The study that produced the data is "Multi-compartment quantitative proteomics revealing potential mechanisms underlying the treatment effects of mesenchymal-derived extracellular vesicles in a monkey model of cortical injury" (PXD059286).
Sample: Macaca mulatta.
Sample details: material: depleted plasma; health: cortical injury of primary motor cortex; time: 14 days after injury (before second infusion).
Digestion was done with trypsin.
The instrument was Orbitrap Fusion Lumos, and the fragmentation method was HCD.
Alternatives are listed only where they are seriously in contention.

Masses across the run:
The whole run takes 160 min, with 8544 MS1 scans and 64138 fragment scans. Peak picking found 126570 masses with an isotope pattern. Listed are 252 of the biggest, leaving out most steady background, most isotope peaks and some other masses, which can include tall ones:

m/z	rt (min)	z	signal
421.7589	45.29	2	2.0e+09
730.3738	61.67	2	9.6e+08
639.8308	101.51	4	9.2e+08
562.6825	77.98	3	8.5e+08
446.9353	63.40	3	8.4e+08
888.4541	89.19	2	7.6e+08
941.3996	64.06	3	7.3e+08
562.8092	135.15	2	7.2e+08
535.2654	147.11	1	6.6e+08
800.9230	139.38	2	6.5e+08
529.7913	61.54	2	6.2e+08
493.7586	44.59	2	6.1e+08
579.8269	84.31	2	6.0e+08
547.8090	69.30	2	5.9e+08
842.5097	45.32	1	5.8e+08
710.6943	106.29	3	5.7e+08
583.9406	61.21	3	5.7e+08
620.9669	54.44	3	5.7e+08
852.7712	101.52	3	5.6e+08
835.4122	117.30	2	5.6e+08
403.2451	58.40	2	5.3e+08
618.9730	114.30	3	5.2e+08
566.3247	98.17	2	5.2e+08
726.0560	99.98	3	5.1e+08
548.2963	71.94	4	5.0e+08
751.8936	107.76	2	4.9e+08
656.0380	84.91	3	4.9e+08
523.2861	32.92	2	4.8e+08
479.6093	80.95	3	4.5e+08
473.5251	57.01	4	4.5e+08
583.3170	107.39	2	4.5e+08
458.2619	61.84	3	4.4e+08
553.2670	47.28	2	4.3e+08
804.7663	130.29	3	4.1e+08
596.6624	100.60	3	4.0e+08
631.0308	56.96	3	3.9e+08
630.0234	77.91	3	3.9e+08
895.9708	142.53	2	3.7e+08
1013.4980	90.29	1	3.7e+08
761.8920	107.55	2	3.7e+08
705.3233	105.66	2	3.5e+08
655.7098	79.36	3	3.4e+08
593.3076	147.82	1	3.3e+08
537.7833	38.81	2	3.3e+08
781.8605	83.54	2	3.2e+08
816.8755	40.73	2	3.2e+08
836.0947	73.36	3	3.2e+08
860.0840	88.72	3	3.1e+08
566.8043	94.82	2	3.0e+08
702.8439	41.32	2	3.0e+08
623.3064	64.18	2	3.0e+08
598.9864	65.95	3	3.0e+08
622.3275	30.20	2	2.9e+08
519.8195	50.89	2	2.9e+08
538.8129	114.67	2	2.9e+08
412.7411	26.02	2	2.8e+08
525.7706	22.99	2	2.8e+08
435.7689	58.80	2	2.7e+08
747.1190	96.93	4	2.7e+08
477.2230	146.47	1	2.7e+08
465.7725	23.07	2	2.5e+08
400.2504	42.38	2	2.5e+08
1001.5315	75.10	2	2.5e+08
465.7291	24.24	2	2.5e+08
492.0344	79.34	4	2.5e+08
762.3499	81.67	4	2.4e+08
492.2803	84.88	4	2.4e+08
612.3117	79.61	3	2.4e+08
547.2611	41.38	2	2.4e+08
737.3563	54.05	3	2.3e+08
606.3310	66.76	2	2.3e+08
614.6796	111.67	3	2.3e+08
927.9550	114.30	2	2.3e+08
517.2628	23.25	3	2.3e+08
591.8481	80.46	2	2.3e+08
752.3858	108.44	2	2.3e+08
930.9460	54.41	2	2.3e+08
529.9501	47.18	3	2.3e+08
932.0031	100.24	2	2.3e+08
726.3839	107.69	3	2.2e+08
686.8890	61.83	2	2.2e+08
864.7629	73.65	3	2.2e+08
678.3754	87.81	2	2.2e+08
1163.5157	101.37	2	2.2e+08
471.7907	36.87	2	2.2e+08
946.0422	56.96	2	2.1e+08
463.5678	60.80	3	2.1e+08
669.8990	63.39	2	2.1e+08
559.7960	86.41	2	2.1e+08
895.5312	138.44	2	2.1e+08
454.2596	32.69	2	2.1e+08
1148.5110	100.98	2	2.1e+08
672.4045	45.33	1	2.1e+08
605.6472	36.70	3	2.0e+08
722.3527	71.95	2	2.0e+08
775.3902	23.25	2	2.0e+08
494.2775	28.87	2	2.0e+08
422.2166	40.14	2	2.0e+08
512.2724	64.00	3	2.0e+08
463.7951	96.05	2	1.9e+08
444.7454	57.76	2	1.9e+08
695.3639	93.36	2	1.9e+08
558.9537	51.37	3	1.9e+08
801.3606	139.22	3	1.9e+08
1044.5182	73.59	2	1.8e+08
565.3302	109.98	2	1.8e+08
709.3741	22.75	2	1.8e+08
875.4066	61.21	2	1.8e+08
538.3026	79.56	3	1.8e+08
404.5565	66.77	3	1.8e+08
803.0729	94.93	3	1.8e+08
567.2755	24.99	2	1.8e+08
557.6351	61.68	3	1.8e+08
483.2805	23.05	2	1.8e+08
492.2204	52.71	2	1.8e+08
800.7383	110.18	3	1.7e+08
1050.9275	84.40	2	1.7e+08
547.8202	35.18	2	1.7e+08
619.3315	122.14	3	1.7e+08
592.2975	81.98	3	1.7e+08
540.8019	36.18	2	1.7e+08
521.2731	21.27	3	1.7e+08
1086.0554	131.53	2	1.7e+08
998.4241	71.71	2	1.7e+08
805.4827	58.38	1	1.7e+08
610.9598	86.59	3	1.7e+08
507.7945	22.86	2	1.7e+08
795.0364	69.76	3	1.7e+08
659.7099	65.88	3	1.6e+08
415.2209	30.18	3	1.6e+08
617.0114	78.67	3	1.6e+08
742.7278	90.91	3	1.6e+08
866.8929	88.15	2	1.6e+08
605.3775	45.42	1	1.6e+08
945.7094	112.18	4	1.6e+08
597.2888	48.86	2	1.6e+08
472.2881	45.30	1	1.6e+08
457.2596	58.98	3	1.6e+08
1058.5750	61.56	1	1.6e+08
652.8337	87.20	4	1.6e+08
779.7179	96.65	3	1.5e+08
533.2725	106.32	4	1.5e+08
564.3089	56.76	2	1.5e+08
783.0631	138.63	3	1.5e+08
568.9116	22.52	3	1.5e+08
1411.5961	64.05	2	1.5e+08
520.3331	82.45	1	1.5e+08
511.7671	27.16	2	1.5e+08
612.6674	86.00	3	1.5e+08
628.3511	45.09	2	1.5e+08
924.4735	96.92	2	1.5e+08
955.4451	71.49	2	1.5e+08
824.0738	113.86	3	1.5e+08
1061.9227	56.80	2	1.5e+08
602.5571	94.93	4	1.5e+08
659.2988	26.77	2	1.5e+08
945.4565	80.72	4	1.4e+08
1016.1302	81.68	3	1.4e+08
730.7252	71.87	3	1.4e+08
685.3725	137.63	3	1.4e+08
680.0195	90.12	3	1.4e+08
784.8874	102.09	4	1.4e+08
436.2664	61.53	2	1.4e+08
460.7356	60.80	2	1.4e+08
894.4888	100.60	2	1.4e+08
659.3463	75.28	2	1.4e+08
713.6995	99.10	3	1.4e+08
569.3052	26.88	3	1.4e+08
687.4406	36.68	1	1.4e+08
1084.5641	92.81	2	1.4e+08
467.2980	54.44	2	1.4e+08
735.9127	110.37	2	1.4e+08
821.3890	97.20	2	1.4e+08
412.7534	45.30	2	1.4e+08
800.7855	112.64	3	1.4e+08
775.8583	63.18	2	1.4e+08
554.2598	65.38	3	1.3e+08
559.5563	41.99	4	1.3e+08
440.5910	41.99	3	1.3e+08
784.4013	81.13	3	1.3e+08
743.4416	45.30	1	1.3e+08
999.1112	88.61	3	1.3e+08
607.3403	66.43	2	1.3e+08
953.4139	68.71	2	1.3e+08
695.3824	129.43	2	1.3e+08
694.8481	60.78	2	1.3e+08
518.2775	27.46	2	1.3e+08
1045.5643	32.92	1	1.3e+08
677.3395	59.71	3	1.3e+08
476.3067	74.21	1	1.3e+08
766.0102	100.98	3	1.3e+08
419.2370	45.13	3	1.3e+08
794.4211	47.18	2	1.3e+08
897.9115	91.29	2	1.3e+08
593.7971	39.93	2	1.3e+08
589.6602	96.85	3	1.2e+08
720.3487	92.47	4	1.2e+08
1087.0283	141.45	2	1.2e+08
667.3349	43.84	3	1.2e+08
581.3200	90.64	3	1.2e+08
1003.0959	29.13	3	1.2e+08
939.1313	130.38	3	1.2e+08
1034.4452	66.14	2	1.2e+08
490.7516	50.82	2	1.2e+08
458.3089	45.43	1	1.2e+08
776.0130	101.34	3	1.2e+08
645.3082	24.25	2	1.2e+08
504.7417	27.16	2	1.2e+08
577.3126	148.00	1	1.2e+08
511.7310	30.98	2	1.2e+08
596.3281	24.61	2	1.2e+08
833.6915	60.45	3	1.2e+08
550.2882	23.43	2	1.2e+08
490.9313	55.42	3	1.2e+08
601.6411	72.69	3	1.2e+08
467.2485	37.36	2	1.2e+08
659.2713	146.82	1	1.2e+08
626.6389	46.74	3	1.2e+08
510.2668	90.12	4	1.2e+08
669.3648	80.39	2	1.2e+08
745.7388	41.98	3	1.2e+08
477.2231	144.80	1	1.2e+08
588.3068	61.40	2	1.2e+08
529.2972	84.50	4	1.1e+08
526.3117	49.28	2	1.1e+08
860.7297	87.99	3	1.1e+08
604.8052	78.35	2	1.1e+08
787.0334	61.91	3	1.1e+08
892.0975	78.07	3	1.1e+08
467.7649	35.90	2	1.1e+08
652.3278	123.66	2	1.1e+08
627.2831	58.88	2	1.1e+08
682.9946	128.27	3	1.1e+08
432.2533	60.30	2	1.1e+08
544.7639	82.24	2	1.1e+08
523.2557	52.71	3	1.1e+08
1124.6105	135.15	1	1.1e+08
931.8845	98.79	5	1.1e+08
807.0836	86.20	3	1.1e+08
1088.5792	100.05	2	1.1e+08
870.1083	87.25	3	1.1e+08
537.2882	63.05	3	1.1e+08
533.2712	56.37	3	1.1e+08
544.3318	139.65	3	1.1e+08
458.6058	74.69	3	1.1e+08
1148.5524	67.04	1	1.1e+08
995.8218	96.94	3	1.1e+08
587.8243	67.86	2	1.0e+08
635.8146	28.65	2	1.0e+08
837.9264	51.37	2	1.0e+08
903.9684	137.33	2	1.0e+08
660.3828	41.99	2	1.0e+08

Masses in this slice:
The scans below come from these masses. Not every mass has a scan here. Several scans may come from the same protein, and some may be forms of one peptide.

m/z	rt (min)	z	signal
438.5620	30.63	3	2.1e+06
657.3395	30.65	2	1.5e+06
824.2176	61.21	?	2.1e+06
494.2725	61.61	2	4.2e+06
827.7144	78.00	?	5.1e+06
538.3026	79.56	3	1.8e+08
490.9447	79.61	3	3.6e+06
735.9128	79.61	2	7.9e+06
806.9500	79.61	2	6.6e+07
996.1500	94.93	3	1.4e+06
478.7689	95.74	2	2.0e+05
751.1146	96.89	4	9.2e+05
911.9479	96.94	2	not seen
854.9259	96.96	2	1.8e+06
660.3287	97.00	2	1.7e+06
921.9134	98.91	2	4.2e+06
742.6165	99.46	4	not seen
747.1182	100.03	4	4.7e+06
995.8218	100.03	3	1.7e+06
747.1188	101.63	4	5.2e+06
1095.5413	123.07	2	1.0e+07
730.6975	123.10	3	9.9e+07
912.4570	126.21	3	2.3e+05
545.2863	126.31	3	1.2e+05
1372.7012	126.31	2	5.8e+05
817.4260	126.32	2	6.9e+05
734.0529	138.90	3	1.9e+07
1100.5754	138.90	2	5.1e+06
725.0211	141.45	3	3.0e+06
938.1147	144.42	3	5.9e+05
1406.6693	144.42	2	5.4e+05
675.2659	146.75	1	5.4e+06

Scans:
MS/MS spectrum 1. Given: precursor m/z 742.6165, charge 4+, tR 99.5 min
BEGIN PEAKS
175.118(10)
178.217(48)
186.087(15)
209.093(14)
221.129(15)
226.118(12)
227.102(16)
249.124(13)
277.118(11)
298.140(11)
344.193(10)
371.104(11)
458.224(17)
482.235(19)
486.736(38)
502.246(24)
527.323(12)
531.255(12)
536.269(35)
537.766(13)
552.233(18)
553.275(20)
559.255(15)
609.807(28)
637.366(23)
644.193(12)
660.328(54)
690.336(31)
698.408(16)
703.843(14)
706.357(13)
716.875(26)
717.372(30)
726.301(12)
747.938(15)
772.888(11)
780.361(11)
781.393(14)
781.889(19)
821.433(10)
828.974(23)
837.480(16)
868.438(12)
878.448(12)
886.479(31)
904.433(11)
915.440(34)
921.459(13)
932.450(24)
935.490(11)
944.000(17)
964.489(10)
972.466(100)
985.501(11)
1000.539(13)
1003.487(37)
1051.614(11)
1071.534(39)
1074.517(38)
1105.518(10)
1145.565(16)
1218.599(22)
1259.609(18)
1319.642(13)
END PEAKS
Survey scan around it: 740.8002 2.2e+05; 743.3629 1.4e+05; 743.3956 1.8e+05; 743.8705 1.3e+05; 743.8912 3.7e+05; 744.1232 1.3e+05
What it could be:
* AVD[Dehydrated]TVHTPEAAANFELTFVGPQHAGSYR	0.35
* AVDTVHT[Dehydrated]PEAAANFELTFVGPQHAGSYR	0.25
* AVDT[Dehydrated]VHTPEAAANFELTFVGPQHAGSYR	0.25
Fragment matches (first sequence):
ion	m/z
y9	972.47
y12++	660.33
y10	1071.53
b11	1074.52
y9++	486.74
b10	1003.49
y10++	536.27
y8	915.44
y6	690.34
y13++ 13C	717.37
y11++	609.81
y13++	716.88
b9	932.45
b10++	502.25
y11	1218.60
y5	553.28
y4	482.24
y14++ 13C	781.89
b13	1259.61
y8++	458.22
b12	1145.57
int. PE	227.10
int. TF-CO	221.13
int. AN	186.09
y14++	781.39
b14++	703.84
int. PE-H2O	209.09
y12	1319.64
b7	706.36
b11++	537.77
int. TF	249.12
int. PQ	226.12
int. VD[Dehydrated]T	298.14
y14-NH3++	772.89
int. FE	277.12
y1	175.12

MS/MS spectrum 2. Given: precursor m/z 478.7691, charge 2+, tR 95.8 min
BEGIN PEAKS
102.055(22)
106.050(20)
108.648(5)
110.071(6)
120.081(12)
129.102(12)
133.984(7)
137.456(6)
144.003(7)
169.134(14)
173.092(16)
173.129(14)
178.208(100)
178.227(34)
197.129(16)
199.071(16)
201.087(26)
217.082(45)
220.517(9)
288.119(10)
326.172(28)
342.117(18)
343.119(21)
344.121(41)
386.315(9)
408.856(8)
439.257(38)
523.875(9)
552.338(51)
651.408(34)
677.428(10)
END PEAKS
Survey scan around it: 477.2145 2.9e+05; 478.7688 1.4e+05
What it could be:
* PVELLVAES	0.99
Fragment matches:
ion	m/z
b5	552.34
y2-H2O	217.08
b4	439.26
b6	651.41
b3	326.17
immonium E	102.06
y1	106.05
b2	197.13
a2	169.13
y3-H2O	288.12

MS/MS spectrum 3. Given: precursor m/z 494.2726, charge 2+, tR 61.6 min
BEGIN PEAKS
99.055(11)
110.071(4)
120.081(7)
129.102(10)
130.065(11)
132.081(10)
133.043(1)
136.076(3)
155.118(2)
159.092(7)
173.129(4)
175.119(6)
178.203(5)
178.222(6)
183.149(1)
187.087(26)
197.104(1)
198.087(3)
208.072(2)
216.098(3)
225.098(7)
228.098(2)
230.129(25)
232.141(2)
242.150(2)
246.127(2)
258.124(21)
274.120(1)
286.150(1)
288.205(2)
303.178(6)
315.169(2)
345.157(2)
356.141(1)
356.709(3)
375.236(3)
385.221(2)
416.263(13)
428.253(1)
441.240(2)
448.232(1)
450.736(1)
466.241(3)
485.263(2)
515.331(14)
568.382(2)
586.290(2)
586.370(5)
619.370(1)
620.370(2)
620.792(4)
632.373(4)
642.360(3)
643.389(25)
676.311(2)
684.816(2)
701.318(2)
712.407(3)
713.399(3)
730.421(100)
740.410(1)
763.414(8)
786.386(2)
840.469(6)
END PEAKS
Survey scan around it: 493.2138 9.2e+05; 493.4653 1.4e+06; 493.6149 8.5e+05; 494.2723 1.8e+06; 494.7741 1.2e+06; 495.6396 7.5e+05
What it could be:
* AWSGAVLAGR	0.99
Fragment matches:
ion	m/z
y8	730.42
a2	230.13
y7	643.39
b2	258.12
y5	515.33
y4	416.26
immonium W	159.09
y3	303.18
y1	175.12
y6	586.37
y8-NH3	713.40
int. SGA	216.10
int. SGA-H2O	198.09
y8-H2O	712.41
y8-H2O++	356.71
y2	232.14
precursor-H2O++	485.26
int. LAG	242.15
b3	345.16
int. SGAV	315.17
int. WS	274.12
y3-NH3	286.15

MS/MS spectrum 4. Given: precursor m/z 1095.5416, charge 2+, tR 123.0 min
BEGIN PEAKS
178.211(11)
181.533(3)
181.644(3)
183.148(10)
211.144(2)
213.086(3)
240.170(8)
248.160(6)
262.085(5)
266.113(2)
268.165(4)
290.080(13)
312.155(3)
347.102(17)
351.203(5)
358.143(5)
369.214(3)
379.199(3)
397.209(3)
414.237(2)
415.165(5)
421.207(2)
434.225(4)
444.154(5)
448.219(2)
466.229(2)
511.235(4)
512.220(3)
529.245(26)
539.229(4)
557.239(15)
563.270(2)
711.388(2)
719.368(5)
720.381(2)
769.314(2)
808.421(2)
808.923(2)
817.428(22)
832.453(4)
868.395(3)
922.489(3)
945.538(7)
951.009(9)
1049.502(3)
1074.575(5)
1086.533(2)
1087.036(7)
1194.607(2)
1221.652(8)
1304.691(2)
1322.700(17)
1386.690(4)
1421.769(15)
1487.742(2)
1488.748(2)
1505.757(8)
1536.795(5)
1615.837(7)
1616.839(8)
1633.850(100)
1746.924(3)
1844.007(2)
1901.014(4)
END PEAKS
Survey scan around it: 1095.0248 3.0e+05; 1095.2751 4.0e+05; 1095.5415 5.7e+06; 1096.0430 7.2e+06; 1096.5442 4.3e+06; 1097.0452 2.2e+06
What it could be:
* C[Carbamidomethyl]EGPIPDVTFELLREGETK	0.99
Fragment matches:
ion	m/z
y14	1633.85
a5	529.25
y14++	817.43
b3	347.10
y11	1322.70
b5	557.24
y12	1421.77
b2	290.08
int. PI-CO	183.15
y17++	951.01
y14-NH3	1616.84
y10	1221.65
precursor-NH3++	1087.04
y8	945.54
y14-H2O	1615.84
y2	248.16
y9	1074.58
a2	262.09
y6	719.37
b4	444.15
y13	1536.80
y7	832.45
int. GPI	268.17
y17	1901.01
b5-H2O	539.23
y4	434.23
int. EGPI	397.21
int. PD	213.09
y16++	922.49
b8	868.40
int. PDV	312.16
y15	1746.92
y12++	711.39
y5	563.27
b7	769.31
y16	1844.01
precursor-H2O++	1086.53
y14-NH3++	808.92
y11-H2O	1304.69
y14-H2O++	808.42
int. PI	211.14

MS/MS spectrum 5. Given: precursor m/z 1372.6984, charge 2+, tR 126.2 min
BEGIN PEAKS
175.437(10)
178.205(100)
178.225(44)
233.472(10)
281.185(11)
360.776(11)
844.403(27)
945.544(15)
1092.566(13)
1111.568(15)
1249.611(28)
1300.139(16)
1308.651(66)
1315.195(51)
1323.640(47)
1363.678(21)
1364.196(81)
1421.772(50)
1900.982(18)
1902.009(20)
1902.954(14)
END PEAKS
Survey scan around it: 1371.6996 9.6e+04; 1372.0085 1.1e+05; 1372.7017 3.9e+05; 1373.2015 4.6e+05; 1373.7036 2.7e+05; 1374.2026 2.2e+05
Compared with scan 4, this peptide measures about 554.31 Da heavier. The peaks in common include that scan's y8 and y12. Shifted by that mass: that scan's b2 to 844.40 (b7 here), b5 to 1111.57 (b10 here), b7 to 1323.64 (b12 here).
What it could be:
* DAVLRC[Carbamidomethyl]EGPIPDVTFELLREGETK	0.60
Fragment matches:
ion	m/z
precursor-NH3++	1364.20
y23++	1315.20
y12	1421.77
b12	1323.64
b7	844.40
y8	945.54
b10	1111.57

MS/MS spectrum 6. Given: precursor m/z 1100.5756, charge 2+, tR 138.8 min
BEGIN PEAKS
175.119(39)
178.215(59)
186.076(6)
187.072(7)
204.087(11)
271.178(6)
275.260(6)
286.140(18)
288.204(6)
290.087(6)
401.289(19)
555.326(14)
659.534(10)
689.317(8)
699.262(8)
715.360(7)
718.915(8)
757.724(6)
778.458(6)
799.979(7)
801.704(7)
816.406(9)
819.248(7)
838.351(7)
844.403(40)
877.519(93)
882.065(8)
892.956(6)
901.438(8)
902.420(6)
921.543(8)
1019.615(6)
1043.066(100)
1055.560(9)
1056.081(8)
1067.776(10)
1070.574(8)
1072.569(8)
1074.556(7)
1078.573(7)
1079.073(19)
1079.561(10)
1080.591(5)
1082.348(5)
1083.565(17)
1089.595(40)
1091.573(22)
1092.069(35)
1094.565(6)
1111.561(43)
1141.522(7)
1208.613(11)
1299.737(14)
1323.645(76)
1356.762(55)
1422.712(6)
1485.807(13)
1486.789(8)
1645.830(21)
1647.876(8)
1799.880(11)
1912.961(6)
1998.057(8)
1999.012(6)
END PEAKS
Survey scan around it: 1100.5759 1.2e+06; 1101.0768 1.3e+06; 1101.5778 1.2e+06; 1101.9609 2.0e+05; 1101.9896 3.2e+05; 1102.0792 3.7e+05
What it could be:
* DAVLRC[Carbamidomethyl]EGPIPDVTFELLR	0.99
Fragment matches:
ion	m/z
y18++	1043.07
y7	877.52
b12	1323.65
y12	1356.76
b10	1111.56
b7	844.40
y9	1089.60
y1	175.12
precursor-NH3++	1092.07
precursor-H2O++	1091.57
y14	1645.83
y3	401.29
b3	286.14
a10	1083.57
y11	1299.74
b5	555.33
y13	1485.81
b11	1208.61
b16	1799.88
a7	816.41
int. PDVTFE	689.32
y9-NH3	1072.57
b2	187.07
b6	715.36
y15-NH3++	892.96
y6	778.46
b13	1422.71
b17	1912.96
y2-NH3	271.18
y2	288.20

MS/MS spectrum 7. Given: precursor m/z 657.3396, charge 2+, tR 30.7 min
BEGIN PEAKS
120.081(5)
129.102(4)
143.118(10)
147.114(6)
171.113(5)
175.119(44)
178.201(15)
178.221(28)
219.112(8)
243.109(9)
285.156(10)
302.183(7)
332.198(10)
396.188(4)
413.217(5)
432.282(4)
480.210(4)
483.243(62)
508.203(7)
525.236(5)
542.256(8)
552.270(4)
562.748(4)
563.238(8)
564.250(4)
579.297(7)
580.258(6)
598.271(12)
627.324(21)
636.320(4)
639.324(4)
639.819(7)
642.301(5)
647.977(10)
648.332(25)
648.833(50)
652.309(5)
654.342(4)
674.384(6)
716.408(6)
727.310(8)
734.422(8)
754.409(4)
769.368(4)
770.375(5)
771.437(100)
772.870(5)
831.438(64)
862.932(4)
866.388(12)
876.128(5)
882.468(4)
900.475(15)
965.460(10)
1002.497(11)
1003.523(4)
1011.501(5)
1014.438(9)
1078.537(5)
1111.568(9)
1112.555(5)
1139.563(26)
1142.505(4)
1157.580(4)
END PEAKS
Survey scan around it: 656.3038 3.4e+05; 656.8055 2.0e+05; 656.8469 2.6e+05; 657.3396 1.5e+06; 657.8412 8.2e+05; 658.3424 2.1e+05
What it could be:
* FALVREDGGGHR	0.99
Fragment matches:
ion	m/z
b7	831.44
y5	483.24
precursor-NH3++	648.83
y1	175.12
b11	1139.56
precursor-H2O++	648.33
y8-NH3	866.39
y6	598.27
b10	1002.50
b3	332.20
y9-NH3	965.46
a11	1111.57
b2	219.11
y7	727.31
b6	716.41
y6-H2O	580.26
immonium F	120.08
y10-NH3	1078.54

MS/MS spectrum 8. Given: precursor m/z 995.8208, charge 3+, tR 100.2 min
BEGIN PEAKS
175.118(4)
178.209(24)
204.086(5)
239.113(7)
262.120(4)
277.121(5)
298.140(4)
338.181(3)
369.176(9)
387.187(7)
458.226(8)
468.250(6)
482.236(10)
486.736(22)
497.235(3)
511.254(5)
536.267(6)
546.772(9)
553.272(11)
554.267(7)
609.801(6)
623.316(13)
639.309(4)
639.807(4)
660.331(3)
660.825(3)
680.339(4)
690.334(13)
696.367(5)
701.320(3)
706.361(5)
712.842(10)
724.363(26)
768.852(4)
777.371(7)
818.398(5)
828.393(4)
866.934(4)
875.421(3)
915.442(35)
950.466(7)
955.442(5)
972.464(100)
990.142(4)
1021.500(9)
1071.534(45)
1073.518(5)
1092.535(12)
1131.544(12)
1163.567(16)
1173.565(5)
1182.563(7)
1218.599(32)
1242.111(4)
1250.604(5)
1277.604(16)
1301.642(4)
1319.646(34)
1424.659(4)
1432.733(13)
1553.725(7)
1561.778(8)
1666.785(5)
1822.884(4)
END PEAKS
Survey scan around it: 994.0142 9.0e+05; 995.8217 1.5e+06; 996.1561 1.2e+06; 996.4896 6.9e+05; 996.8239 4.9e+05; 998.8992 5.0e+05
What it could be:
* AVDTVHTPEAAANFELTFVGPQHAGSYR	0.99
Fragment matches:
ion	m/z
y9	972.46
y10	1071.53
y8	915.44
y12	1319.65
y11	1218.60
b7	724.36
y9++	486.74
b12	1163.57
b13	1277.60
y13	1432.73
y6	690.33
b6	623.32
y21++	1131.54
b11	1092.54
y5	553.27
y4	482.24
b14++	712.84
b10	1021.50
b4-H2O	369.18
b11++	546.77
y14	1561.78
y8++	458.23
b15	1553.73
b4	387.19
b9	950.47
b15++	777.37
int. HT	239.11
y11++	609.80
y10++	536.27
b5-H2O	468.25
a7	696.37
y23++	1250.60
y9-NH3	955.44
b16	1666.79
b10++	511.25
b7-H2O	706.36
y22-NH3++	1173.57
y7	818.40
y1	175.12
int. PEA	298.14
b14	1424.66
precursor-NH3+++	990.14
y12-H2O	1301.64
b13++ 13C	639.81
b15-NH3++	768.85
int. NF	262.12
y16	1822.88
b13++	639.31
b17-H2O++	875.42
y2	338.18
y12++	660.33

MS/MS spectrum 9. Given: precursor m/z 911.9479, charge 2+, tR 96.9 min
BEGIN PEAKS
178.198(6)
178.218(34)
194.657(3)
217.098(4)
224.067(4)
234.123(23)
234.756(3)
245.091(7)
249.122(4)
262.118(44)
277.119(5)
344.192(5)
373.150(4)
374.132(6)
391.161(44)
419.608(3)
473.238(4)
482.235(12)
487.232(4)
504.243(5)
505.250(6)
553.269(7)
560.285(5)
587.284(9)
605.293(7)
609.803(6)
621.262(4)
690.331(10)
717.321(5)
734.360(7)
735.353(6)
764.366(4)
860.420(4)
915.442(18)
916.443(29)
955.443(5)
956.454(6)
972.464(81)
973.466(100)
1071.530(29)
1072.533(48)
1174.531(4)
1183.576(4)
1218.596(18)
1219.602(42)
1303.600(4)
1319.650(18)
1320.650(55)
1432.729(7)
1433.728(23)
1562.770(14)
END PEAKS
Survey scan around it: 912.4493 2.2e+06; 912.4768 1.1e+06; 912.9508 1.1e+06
Relative to scan 8, the neutral mass is about 1162.56 Da lighter. Recurring here: that scan's y6, y8, y9, y10, y11, y11++, y12 and y13. Shifted by that mass: that scan's b15 to 391.16 (b3 here).
What it could be:
* NFELTFVGPQHAGSYR	0.99
Fragment matches:
ion	m/z
y9 13C	973.47
y9	972.46
b2	262.12
b3	391.16
y10	1071.53
a2	234.12
y12	1319.65
y8	915.44
y11	1218.60
y4	482.24
y6	690.33
b5-H2O	587.28
b5	605.29
y13	1432.73
y5	553.27
b2-NH3	245.09
y11++	609.80
b3-NH3	374.13
b4	504.24
int. FE	277.12
y9-NH3	955.44
b3-H2O	373.15
int. TF	249.12

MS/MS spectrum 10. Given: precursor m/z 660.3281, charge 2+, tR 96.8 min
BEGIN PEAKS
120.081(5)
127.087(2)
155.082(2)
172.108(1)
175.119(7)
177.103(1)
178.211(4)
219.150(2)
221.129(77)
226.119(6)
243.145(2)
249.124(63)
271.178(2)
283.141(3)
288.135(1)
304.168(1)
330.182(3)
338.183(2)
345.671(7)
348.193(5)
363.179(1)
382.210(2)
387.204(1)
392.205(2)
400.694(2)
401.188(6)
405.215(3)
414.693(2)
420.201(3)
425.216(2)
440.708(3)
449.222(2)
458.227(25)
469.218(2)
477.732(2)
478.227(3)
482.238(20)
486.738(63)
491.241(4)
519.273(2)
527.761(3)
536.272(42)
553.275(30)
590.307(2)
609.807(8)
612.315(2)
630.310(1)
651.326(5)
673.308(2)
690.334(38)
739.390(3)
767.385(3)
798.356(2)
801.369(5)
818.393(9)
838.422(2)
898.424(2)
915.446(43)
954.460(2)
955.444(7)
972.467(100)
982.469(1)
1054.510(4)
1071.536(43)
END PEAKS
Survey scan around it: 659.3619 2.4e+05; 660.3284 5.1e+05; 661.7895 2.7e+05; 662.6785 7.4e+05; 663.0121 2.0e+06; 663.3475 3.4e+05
Compared with scan 9, this peptide measures about 503.24 Da lighter. The peaks in common include scan 9's y4, y5, y6, y8, y9, y10 and y11++.
What it could be:
* TFVGPQHAGSYR	0.99
Fragment matches:
ion	m/z
y9	972.47
a2	221.13
b2	249.12
y9++	486.74
y8	915.45
y10	1071.54
y10++	536.27
y6	690.33
y5	553.28
y8++	458.23
y4	482.24
y7	818.39
y11++	609.81
y9-NH3	955.44
y6++	345.67
y1	175.12
y7-NH3++	401.19
int. PQ	226.12
b3	348.19
immonium F	120.08
y7-NH3	801.37
precursor-H2O++	651.33
int. PQHAG	491.24
y10-NH3	1054.51
b4	405.22
y9-NH3++	478.23
int. GPQ	283.14
int. GPQH	420.20
b7	767.39
a7	739.39
y10-NH3++	527.76
b3-H2O	330.18
y2	338.18
y8-NH3	898.42
y6-NH3	673.31
y3	425.22
b8	838.42
y9-H2O	954.46
int. GP-CO	127.09
b6-H2O	612.32
y9-H2O++	477.73
y8-H2O++	449.22
int. VGPQ	382.21
y7-H2O++	400.69
int. GP	155.08
int. FVG	304.17
b4-H2O	387.20
b10	982.47
int. PQH	363.18

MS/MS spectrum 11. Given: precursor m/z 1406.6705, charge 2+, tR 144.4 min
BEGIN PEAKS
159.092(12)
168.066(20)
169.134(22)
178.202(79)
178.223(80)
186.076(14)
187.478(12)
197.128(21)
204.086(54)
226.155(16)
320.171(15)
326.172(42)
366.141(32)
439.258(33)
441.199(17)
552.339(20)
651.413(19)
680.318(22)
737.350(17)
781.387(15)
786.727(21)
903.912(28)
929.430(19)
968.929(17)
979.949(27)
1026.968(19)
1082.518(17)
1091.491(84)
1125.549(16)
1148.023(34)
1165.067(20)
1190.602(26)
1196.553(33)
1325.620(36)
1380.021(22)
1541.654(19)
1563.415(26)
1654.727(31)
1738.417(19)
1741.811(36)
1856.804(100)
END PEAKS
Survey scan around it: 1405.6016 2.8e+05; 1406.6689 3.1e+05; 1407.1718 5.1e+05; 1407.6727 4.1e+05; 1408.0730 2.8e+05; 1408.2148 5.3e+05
What it could be:
* YRSSWGPNTFESELSDPVELLVAES	0.90
Fragment matches:
ion	m/z
b16	1856.80
b19++	1091.49
int. PVE	326.17
b15	1741.81
b20++	1148.02
int. PVEL	439.26
b10	1196.55
b14	1654.73
b5	680.32
int. PVELL	552.34
b13	1541.65
b18++	1026.97
b17-NH3++	968.93
b6	737.35
int. DPVE	441.20
b2	320.17
immonium W	159.09

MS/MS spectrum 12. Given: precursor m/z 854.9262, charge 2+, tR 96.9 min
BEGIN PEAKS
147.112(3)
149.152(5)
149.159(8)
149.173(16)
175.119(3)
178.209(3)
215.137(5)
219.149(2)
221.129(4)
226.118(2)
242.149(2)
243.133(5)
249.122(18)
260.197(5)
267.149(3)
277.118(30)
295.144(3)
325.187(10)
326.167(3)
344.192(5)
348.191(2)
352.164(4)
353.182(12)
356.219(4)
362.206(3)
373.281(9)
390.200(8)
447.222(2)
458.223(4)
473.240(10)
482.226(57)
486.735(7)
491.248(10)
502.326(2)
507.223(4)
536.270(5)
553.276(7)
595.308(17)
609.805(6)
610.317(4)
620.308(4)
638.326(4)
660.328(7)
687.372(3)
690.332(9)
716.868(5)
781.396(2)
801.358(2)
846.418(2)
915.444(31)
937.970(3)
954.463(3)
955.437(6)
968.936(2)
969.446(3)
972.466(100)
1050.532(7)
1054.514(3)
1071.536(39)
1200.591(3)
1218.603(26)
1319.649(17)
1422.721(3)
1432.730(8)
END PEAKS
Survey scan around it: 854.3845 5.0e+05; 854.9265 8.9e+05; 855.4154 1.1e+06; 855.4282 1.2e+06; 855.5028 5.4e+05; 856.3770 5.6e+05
Against scan 9, this peptide measures about 114.04 Da lighter. The peaks in common include that scan's y6, y8, y9, y10, y11, y11++, y12 and y13. Moved by the same mass: scan 9's b3 to 277.12 (b2 here), b4 to 390.20 (b3 here), b5 to 491.25 (b4 here).
What it could be:
* FELTFVGPQHAGSYR	0.99
Fragment matches:
ion	m/z
y9	972.47
y10	1071.54
y8	915.44
b2	277.12
y11	1218.60
a2	249.12
y12	1319.65
b4-H2O	473.24
b4	491.25
y6	690.33
b3	390.20
y13	1432.73
y9++	486.74
y5	553.28
y12++	660.33
y11++	609.81
y9-NH3	955.44
y13++	716.87
int. EL	243.13
y10++	536.27
int. LT	215.14
b5-H2O	620.31
y8++	458.22
b5	638.33
y1	175.12
a3	362.21
y9-H2O	954.46
y11-H2O	1200.59
y10-NH3	1054.51
precursor-NH3++	846.42
int. PQ	226.12
y14++	781.40
int. TFV	348.19
y7-NH3	801.36

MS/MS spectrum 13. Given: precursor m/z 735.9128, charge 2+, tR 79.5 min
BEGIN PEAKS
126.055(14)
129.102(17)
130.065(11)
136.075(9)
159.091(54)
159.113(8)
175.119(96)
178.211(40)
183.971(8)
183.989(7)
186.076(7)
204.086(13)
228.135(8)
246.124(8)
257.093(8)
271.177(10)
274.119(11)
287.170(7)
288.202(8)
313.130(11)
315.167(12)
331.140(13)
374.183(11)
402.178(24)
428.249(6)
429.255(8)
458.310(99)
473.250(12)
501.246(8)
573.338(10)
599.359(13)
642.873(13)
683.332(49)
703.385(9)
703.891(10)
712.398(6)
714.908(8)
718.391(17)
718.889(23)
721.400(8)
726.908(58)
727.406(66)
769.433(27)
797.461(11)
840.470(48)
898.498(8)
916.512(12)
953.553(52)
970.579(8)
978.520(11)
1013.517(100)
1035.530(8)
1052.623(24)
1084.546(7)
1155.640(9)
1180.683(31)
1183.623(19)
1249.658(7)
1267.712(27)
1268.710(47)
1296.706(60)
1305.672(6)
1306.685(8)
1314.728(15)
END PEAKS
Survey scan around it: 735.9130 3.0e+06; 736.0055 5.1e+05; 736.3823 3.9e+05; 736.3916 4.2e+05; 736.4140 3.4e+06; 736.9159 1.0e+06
What it could be:
* WSGAVLAGRDAVLR	0.99
Fragment matches:
ion	m/z
b10	1013.52
y4	458.31
y1	175.12
precursor-NH3++	727.41
b13	1296.71
precursor-H2O++	726.91
immonium W	159.09
y9-NH3	953.55
y8-NH3	840.47
a13	1268.71
y12-NH3	1180.68
y7-NH3	769.43
y13-NH3	1267.71
y10-NH3	1052.62
b4	402.18
b12	1183.62
y12++	599.36
b3	331.14
y13++	642.87
a5	473.25
int. SGAV	315.17
b3-H2O	313.13
a4	374.18
b2	274.12
y2-NH3	271.18
y5	573.34
int. GAV	228.14
y8++	429.26
b9	898.50
y9	970.58
b5	501.25
y2	288.20
a2	246.12
b11	1084.55

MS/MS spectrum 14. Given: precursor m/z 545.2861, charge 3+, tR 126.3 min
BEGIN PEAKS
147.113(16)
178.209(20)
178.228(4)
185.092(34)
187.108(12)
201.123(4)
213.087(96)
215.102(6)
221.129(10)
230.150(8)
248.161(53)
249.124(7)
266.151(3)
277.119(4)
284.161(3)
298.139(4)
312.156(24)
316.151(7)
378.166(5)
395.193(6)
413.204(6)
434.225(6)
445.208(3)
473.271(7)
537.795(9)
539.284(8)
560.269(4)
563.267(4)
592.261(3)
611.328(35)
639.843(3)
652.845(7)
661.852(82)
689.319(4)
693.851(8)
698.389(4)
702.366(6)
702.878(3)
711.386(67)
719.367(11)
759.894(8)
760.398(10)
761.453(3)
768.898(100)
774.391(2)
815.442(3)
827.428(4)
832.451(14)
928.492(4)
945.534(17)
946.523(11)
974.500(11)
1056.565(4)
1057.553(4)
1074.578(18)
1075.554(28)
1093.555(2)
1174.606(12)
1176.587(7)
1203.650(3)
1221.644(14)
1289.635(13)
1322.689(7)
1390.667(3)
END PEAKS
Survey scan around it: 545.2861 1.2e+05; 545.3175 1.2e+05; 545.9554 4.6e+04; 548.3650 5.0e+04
Compared with scan 4, the neutral mass is about 556.23 Da lighter. Shared peaks include that scan's y5, y6, y7, y8, y9, y10, y11 and y12++. Moved by the same mass: scan 4's b7 to 213.09 (b2 here), b8 to 312.16 (b3 here).
What it could be:
* PDVTFELLREGETK	0.99
Fragment matches:
ion	m/z
y13++	768.90
b2	213.09
y11++	661.85
y12++	711.39
y2	248.16
y10++	611.33
a2	185.09
b3	312.16
y9	1074.58
y8	945.53
y1	147.11
y10	1221.64
y7	832.45
int. DV-CO	187.11
y6	719.37
y13-H2O++ 13C	760.40
int. TF-CO	221.13
y9++	537.80
y13-H2O++	759.89
b12++	693.85
precursor-H2O+++	539.28
y2-H2O	230.15
int. TF	249.12
y11	1322.69
y11-H2O++	652.85
int. DVT	316.15
y8++	473.27
y4	434.23
int. DV	215.10
b4-H2O	395.19
b4	413.20
int. TFE	378.17
int. VT	201.12
int. FE	277.12
b6	689.32
y5	563.27
y9-NH3	1057.55
int. DVT-H2O	298.14
y9-H2O	1056.57
b5	560.27
a3	284.16
y12-NH3++	702.88

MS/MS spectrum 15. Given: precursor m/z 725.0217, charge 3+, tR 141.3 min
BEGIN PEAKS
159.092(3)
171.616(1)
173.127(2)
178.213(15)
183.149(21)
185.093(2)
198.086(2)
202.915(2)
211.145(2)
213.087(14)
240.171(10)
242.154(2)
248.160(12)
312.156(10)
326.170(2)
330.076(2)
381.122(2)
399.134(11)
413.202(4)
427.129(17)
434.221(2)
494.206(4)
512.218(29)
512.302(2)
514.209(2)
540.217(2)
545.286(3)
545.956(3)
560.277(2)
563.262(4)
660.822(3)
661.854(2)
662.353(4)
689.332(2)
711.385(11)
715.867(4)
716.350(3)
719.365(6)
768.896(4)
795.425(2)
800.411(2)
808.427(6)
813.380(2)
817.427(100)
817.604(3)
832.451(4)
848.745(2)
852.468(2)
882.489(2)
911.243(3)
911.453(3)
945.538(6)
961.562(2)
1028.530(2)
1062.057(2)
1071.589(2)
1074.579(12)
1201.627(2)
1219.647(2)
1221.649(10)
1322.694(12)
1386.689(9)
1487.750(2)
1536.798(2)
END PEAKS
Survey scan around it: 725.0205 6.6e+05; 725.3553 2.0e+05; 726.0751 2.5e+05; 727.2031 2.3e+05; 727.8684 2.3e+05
Against scan 4, the neutral mass is about 17.03 Da lighter. Recurring here: scan 4's y7, y8, y9, y10, y11, y12++, y13 and y14++. Shifted by that mass: scan 4's b3 to 330.08, b4 to 427.13, b5 to 540.22.
What it could be:
* C[Pyro-carbamidomethyl]EGPIPDVTFELLREGETK	0.70
Fragment matches:
ion	m/z
y14++	817.43
a5	512.22
int. PI-CO	183.15
b4	427.13
int. PD	213.09
y11	1322.69
y2	248.16
y9	1074.58
y12++	711.39
a4	399.13
y10	1221.65
int. PDV	312.16
y6	719.37
y14-H2O++	808.43
y8	945.54
y13++	768.90
int. PDVT	413.20
y7	832.45
y5	563.26
y11++	661.85
int. PI	211.15
y4	434.22
int. PD-CO	185.09
b5	540.22
y13	1536.80
b3	330.08
int. IPD	326.17

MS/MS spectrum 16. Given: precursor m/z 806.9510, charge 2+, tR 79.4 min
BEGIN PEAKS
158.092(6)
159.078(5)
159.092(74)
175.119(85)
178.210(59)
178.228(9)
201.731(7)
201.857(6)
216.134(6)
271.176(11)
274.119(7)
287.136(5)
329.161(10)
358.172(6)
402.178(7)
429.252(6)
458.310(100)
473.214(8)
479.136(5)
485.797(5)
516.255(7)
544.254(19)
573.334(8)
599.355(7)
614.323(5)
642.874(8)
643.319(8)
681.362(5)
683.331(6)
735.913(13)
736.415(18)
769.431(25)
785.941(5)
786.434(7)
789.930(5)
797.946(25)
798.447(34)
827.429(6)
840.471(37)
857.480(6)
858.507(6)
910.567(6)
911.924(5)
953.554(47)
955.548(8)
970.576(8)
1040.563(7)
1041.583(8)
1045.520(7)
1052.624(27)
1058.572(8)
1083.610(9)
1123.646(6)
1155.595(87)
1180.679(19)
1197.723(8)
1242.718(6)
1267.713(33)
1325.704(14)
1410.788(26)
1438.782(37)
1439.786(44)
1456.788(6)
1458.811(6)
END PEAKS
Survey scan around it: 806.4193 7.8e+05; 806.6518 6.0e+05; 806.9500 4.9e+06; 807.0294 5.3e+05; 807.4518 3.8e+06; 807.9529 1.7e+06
Compared with scan 13, this peptide measures about 142.08 Da heavier. The two peak together, so the shorter may have broken off the longer in the ion source. Shared peaks include scan 13's y1, y4, y5, y8++, y9, y12++ and y13++. Moved by the same mass: that scan's b3 to 473.21 (b5 here), b4 to 544.25 (b6 here), b5 to 643.32 (b7 here), b9 to 1040.56 (b11 here), b10 to 1155.60 (b12 here).
What it could be:
* AAWSGAVLAGRDAVLR	0.99
Fragment matches:
ion	m/z
y4	458.31
b12	1155.60
y1	175.12
immonium W	159.09
y9-NH3	953.55
b15 13C	1439.79
b15	1438.78
y8-NH3	840.47
precursor-NH3++	798.45
y13-NH3	1267.71
y10-NH3	1052.62
a15	1410.79
precursor-H2O++	797.95
y7-NH3	769.43
b6	544.25
y12-NH3	1180.68
y14++ 13C	736.42
b14	1325.70
y14++	735.91
y2-NH3	271.18
b3	329.16
b7	643.32
y5	573.33
y13++	642.87
y12	1197.72
b5	473.21
y9	970.58
int. WS	274.12
a6	516.26
y12++	599.36
b11	1040.56
int. AWSG	402.18
y1-NH3	158.09
b9	827.43
y8++	429.25
y11-NH3	1123.65
y9++	485.80

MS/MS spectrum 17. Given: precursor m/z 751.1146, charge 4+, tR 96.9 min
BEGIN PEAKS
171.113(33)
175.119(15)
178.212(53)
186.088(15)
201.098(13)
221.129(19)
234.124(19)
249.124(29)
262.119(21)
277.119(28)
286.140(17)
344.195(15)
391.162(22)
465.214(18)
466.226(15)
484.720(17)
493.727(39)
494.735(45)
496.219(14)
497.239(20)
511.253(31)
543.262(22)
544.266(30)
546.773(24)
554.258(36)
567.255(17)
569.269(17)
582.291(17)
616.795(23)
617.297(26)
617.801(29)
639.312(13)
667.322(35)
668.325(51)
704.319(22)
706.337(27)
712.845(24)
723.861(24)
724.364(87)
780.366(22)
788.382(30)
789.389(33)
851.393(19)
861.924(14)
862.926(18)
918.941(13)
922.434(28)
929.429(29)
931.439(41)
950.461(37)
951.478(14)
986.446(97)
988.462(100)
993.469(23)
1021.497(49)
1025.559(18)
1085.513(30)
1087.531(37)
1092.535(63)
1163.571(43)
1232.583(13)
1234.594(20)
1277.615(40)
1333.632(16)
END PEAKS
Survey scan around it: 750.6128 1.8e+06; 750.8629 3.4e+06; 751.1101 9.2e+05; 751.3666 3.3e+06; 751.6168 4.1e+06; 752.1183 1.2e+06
What it could be: no peptide assigned

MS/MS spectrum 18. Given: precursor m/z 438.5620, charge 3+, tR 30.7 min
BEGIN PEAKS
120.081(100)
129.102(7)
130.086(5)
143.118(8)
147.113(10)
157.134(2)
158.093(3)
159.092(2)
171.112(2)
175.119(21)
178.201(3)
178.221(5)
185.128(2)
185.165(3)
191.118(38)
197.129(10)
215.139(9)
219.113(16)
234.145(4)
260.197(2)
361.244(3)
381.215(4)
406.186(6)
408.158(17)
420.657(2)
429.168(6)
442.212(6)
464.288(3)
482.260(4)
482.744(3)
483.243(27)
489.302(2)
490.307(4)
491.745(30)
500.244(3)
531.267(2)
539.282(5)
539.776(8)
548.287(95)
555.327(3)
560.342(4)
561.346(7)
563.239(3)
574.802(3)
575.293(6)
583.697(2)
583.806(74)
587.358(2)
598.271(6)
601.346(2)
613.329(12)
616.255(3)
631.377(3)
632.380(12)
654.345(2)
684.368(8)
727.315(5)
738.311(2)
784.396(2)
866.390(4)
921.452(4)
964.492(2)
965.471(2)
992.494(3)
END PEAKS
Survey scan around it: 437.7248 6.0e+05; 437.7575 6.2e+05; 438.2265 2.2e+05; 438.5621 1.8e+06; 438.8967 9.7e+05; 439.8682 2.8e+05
Same neutral mass as scan 7, at another charge and at about the same time. Recurring here: scan 7's b2, y1, y5, y6 and y7.
What it could be:
* FALVREDGGGHR	0.99
Fragment matches:
ion	m/z
immonium F	120.08
y10++	548.29
y11++	583.81
a2	191.12
y9++	491.75
y5	483.24
y1	175.12
b2	219.11
y10-NH3++	539.78
y11-NH3++	575.29
y8++	442.21
y6	598.27
y7	727.32
y10-H2O++	539.28
y8-NH3	866.39
int. VRED	500.24
y9-H2O++	482.74
y11-H2O++	574.80
y1-NH3	158.09
int. AL	185.13
int. AL-CO	157.13

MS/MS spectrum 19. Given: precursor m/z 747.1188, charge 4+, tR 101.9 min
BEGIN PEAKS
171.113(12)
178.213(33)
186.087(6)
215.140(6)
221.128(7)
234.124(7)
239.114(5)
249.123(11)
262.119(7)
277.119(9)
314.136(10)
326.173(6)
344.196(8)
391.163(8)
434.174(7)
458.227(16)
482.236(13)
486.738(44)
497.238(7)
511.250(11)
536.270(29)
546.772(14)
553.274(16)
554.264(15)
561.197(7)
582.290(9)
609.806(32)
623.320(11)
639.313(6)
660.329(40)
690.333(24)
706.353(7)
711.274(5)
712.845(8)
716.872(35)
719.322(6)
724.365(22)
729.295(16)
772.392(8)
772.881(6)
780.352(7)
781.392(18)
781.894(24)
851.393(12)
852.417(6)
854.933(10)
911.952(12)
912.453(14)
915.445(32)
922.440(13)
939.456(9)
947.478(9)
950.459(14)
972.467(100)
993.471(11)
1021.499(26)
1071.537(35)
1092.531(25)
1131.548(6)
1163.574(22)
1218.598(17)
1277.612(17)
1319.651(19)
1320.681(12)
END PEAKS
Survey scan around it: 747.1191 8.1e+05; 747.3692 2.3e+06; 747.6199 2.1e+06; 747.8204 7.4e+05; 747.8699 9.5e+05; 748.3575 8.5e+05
The same neutral mass as scan 8, at another charge, but 2 min later. Shared peaks include scan 8's y9++, y10, y10++, y11, y11++, y12, y12++ and y21++.
What it could be:
* AVDTVHTPEAAANFELTFVGPQHAGSYR	0.99
Fragment matches:
ion	m/z
y9	972.47
y9++	486.74
y12++	660.33
y10	1071.54
y13++	716.87
y8	915.45
y11++	609.81
y10++	536.27
b10	1021.50
b11	1092.53
y6	690.33
y14++ 13C	781.89
b12	1163.57
b7	724.37
y12	1319.65
y14++	781.39
b13	1277.61
y11	1218.60
y8++	458.23
y5	553.27
y16++ 13C	912.45
b9	950.46
b11++	546.77
y4	482.24
y16++	911.95
b2	171.11
b10++	511.25
b6	623.32
int. TF	249.12
y15++	854.93
int. FE	277.12
y17++	947.48
b12++	582.29
int. NFE	391.16
b14++	712.85
y14-H2O++	772.39
int. NF-CO	234.12
int. TF-CO	221.13
int. NF	262.12
b7-H2O	706.35
y14-NH3++	772.88
b13++	639.31
y21++	1131.55
int. AN	186.09
int. LT	215.14
int. HT	239.11

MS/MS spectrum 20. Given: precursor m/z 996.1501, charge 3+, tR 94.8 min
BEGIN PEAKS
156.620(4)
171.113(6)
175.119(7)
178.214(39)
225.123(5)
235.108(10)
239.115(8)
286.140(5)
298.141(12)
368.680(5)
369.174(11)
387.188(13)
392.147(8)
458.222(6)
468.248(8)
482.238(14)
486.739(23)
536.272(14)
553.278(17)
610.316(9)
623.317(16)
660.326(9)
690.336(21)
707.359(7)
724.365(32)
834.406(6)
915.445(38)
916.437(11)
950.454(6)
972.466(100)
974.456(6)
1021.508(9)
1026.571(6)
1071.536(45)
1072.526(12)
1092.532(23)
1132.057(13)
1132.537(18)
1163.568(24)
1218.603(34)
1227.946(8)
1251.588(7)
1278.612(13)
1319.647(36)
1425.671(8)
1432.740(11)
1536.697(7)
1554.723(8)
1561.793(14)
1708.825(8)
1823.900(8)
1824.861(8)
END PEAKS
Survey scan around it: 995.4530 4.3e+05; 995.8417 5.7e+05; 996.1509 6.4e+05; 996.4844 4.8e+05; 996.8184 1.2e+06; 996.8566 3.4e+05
Relative to scan 19, the neutral mass is about 0.98 Da heavier. Recurring here: scan 19's y8++, y9, y9++, y10, y10++, y11, y12 and y12++. Shifted by that mass, divided by the ion's charge: scan 19's b13 to 1278.61, y21++ to 1132.06.
What it could be:
* AVDTVHTPEAAAN[Deamidated]FELTFVGPQHAGSYR	0.98
Fragment matches:
ion	m/z
y9	972.47
y10	1071.54
y8	915.45
y12	1319.65
y11	1218.60
b7	724.37
b12	1163.57
y9++	486.74
b11	1092.53
y6	690.34
y5	553.28
b6	623.32
y10++	536.27
y14	1561.79
y4	482.24
b4	387.19
b13	1278.61
y21++	1132.06
int. PEA	298.14
b4-H2O	369.17
y13	1432.74
y12++	660.33
b10	1021.51
int. HT	239.12
b5-H2O	468.25
b15	1554.72
b14	1425.67
int. N[Deamidated]FE	392.15
y15	1708.83
y16	1823.90
b15-H2O	1536.70
y1	175.12
b2	171.11
b9	950.45
y18-H2O++	974.46
b16++	834.41
y8++	458.22
b3	286.14

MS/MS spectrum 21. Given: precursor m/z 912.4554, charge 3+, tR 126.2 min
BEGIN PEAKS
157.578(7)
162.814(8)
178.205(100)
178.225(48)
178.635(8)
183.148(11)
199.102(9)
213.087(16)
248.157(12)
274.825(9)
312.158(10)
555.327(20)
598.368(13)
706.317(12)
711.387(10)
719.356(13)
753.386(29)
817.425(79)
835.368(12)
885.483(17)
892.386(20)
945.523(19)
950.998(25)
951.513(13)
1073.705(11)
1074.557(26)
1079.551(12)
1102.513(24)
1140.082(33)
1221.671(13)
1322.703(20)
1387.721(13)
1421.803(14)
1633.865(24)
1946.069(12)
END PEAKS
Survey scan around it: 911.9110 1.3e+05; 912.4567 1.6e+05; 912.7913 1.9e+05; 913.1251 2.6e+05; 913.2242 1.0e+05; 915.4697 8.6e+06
What it could be:
* DAVLRC[Trioxidation]EGPIPDVTFELLREGETK	0.40
Fragment matches:
ion	m/z
y14++	817.43
y17++	951.00
y14	1633.87
b10	1102.51
b5	555.33
b8	892.39
y11	1322.70
y8	945.52
int. PD	213.09
y10	1221.67
y6	719.36
b7	835.37
b6	706.32
y2	248.16
int. PDV	312.16
y12++	711.39

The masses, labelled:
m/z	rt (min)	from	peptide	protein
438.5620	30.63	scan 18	FALVREDGGGHR	A1BG
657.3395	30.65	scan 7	FALVREDGGGHR	A1BG
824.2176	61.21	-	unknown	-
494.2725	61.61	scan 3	AWSGAVLAGR	A1BG
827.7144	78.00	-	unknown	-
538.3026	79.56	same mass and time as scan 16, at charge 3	AAWSGAVLAGRDAVLR	A1BG
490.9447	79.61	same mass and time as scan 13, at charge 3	WSGAVLAGRDAVLR	A1BG
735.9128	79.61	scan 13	WSGAVLAGRDAVLR	A1BG
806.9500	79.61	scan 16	AAWSGAVLAGRDAVLR	A1BG
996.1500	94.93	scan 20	AVDTVHTPEAAAN[Deamidated]FELTFVGPQHAGSYR	A1BG
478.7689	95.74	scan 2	PVELLVAES	A1BG
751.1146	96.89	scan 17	unknown	-
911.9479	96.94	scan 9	NFELTFVGPQHAGSYR	A1BG
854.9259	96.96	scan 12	FELTFVGPQHAGSYR	A1BG
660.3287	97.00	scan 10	TFVGPQHAGSYR	A1BG
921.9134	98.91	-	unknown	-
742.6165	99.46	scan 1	AVD[Dehydrated]TVHTPEAAANFELTFVGPQHAGSYR (only a guess)	A1BG, if the peptide is right
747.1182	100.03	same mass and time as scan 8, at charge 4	AVDTVHTPEAAANFELTFVGPQHAGSYR	A1BG
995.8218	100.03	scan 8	AVDTVHTPEAAANFELTFVGPQHAGSYR	A1BG
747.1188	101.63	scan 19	AVDTVHTPEAAANFELTFVGPQHAGSYR	A1BG
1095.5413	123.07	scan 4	C[Carbamidomethyl]EGPIPDVTFELLREGETK	A1BG
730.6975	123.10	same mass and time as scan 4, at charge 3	C[Carbamidomethyl]EGPIPDVTFELLREGETK	A1BG
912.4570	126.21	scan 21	DAVLRC[Trioxidation]EGPIPDVTFELLREGETK (only a guess)	A1BG, if the peptide is right
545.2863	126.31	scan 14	PDVTFELLREGETK	A1BG
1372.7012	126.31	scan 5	DAVLRC[Carbamidomethyl]EGPIPDVTFELLREGETK (uncertain)	A1BG, if the peptide is right
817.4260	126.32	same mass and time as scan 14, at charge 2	PDVTFELLREGETK	A1BG
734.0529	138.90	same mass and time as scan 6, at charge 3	DAVLRC[Carbamidomethyl]EGPIPDVTFELLR	A1BG
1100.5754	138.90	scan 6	DAVLRC[Carbamidomethyl]EGPIPDVTFELLR	A1BG
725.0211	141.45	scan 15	C[Pyro-carbamidomethyl]EGPIPDVTFELLREGETK (uncertain)	A1BG, if the peptide is right
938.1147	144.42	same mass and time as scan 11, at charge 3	YRSSWGPNTFESELSDPVELLVAES	A1BG
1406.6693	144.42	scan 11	YRSSWGPNTFESELSDPVELLVAES	A1BG
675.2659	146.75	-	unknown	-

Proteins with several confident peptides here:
- Scans 2, 3, 4, 6, 7, 8, 9, 10, 11, 12, 13, 14, 16, 18, 19 and 20: 13 peptides of Alpha-1-B glycoprotein (A1BG, F7FJQ0). These scans cover residues 387-398, 460-522 and 525-549 of its 549 residues. Scans 1, 5, 15 and 21 may belong here too.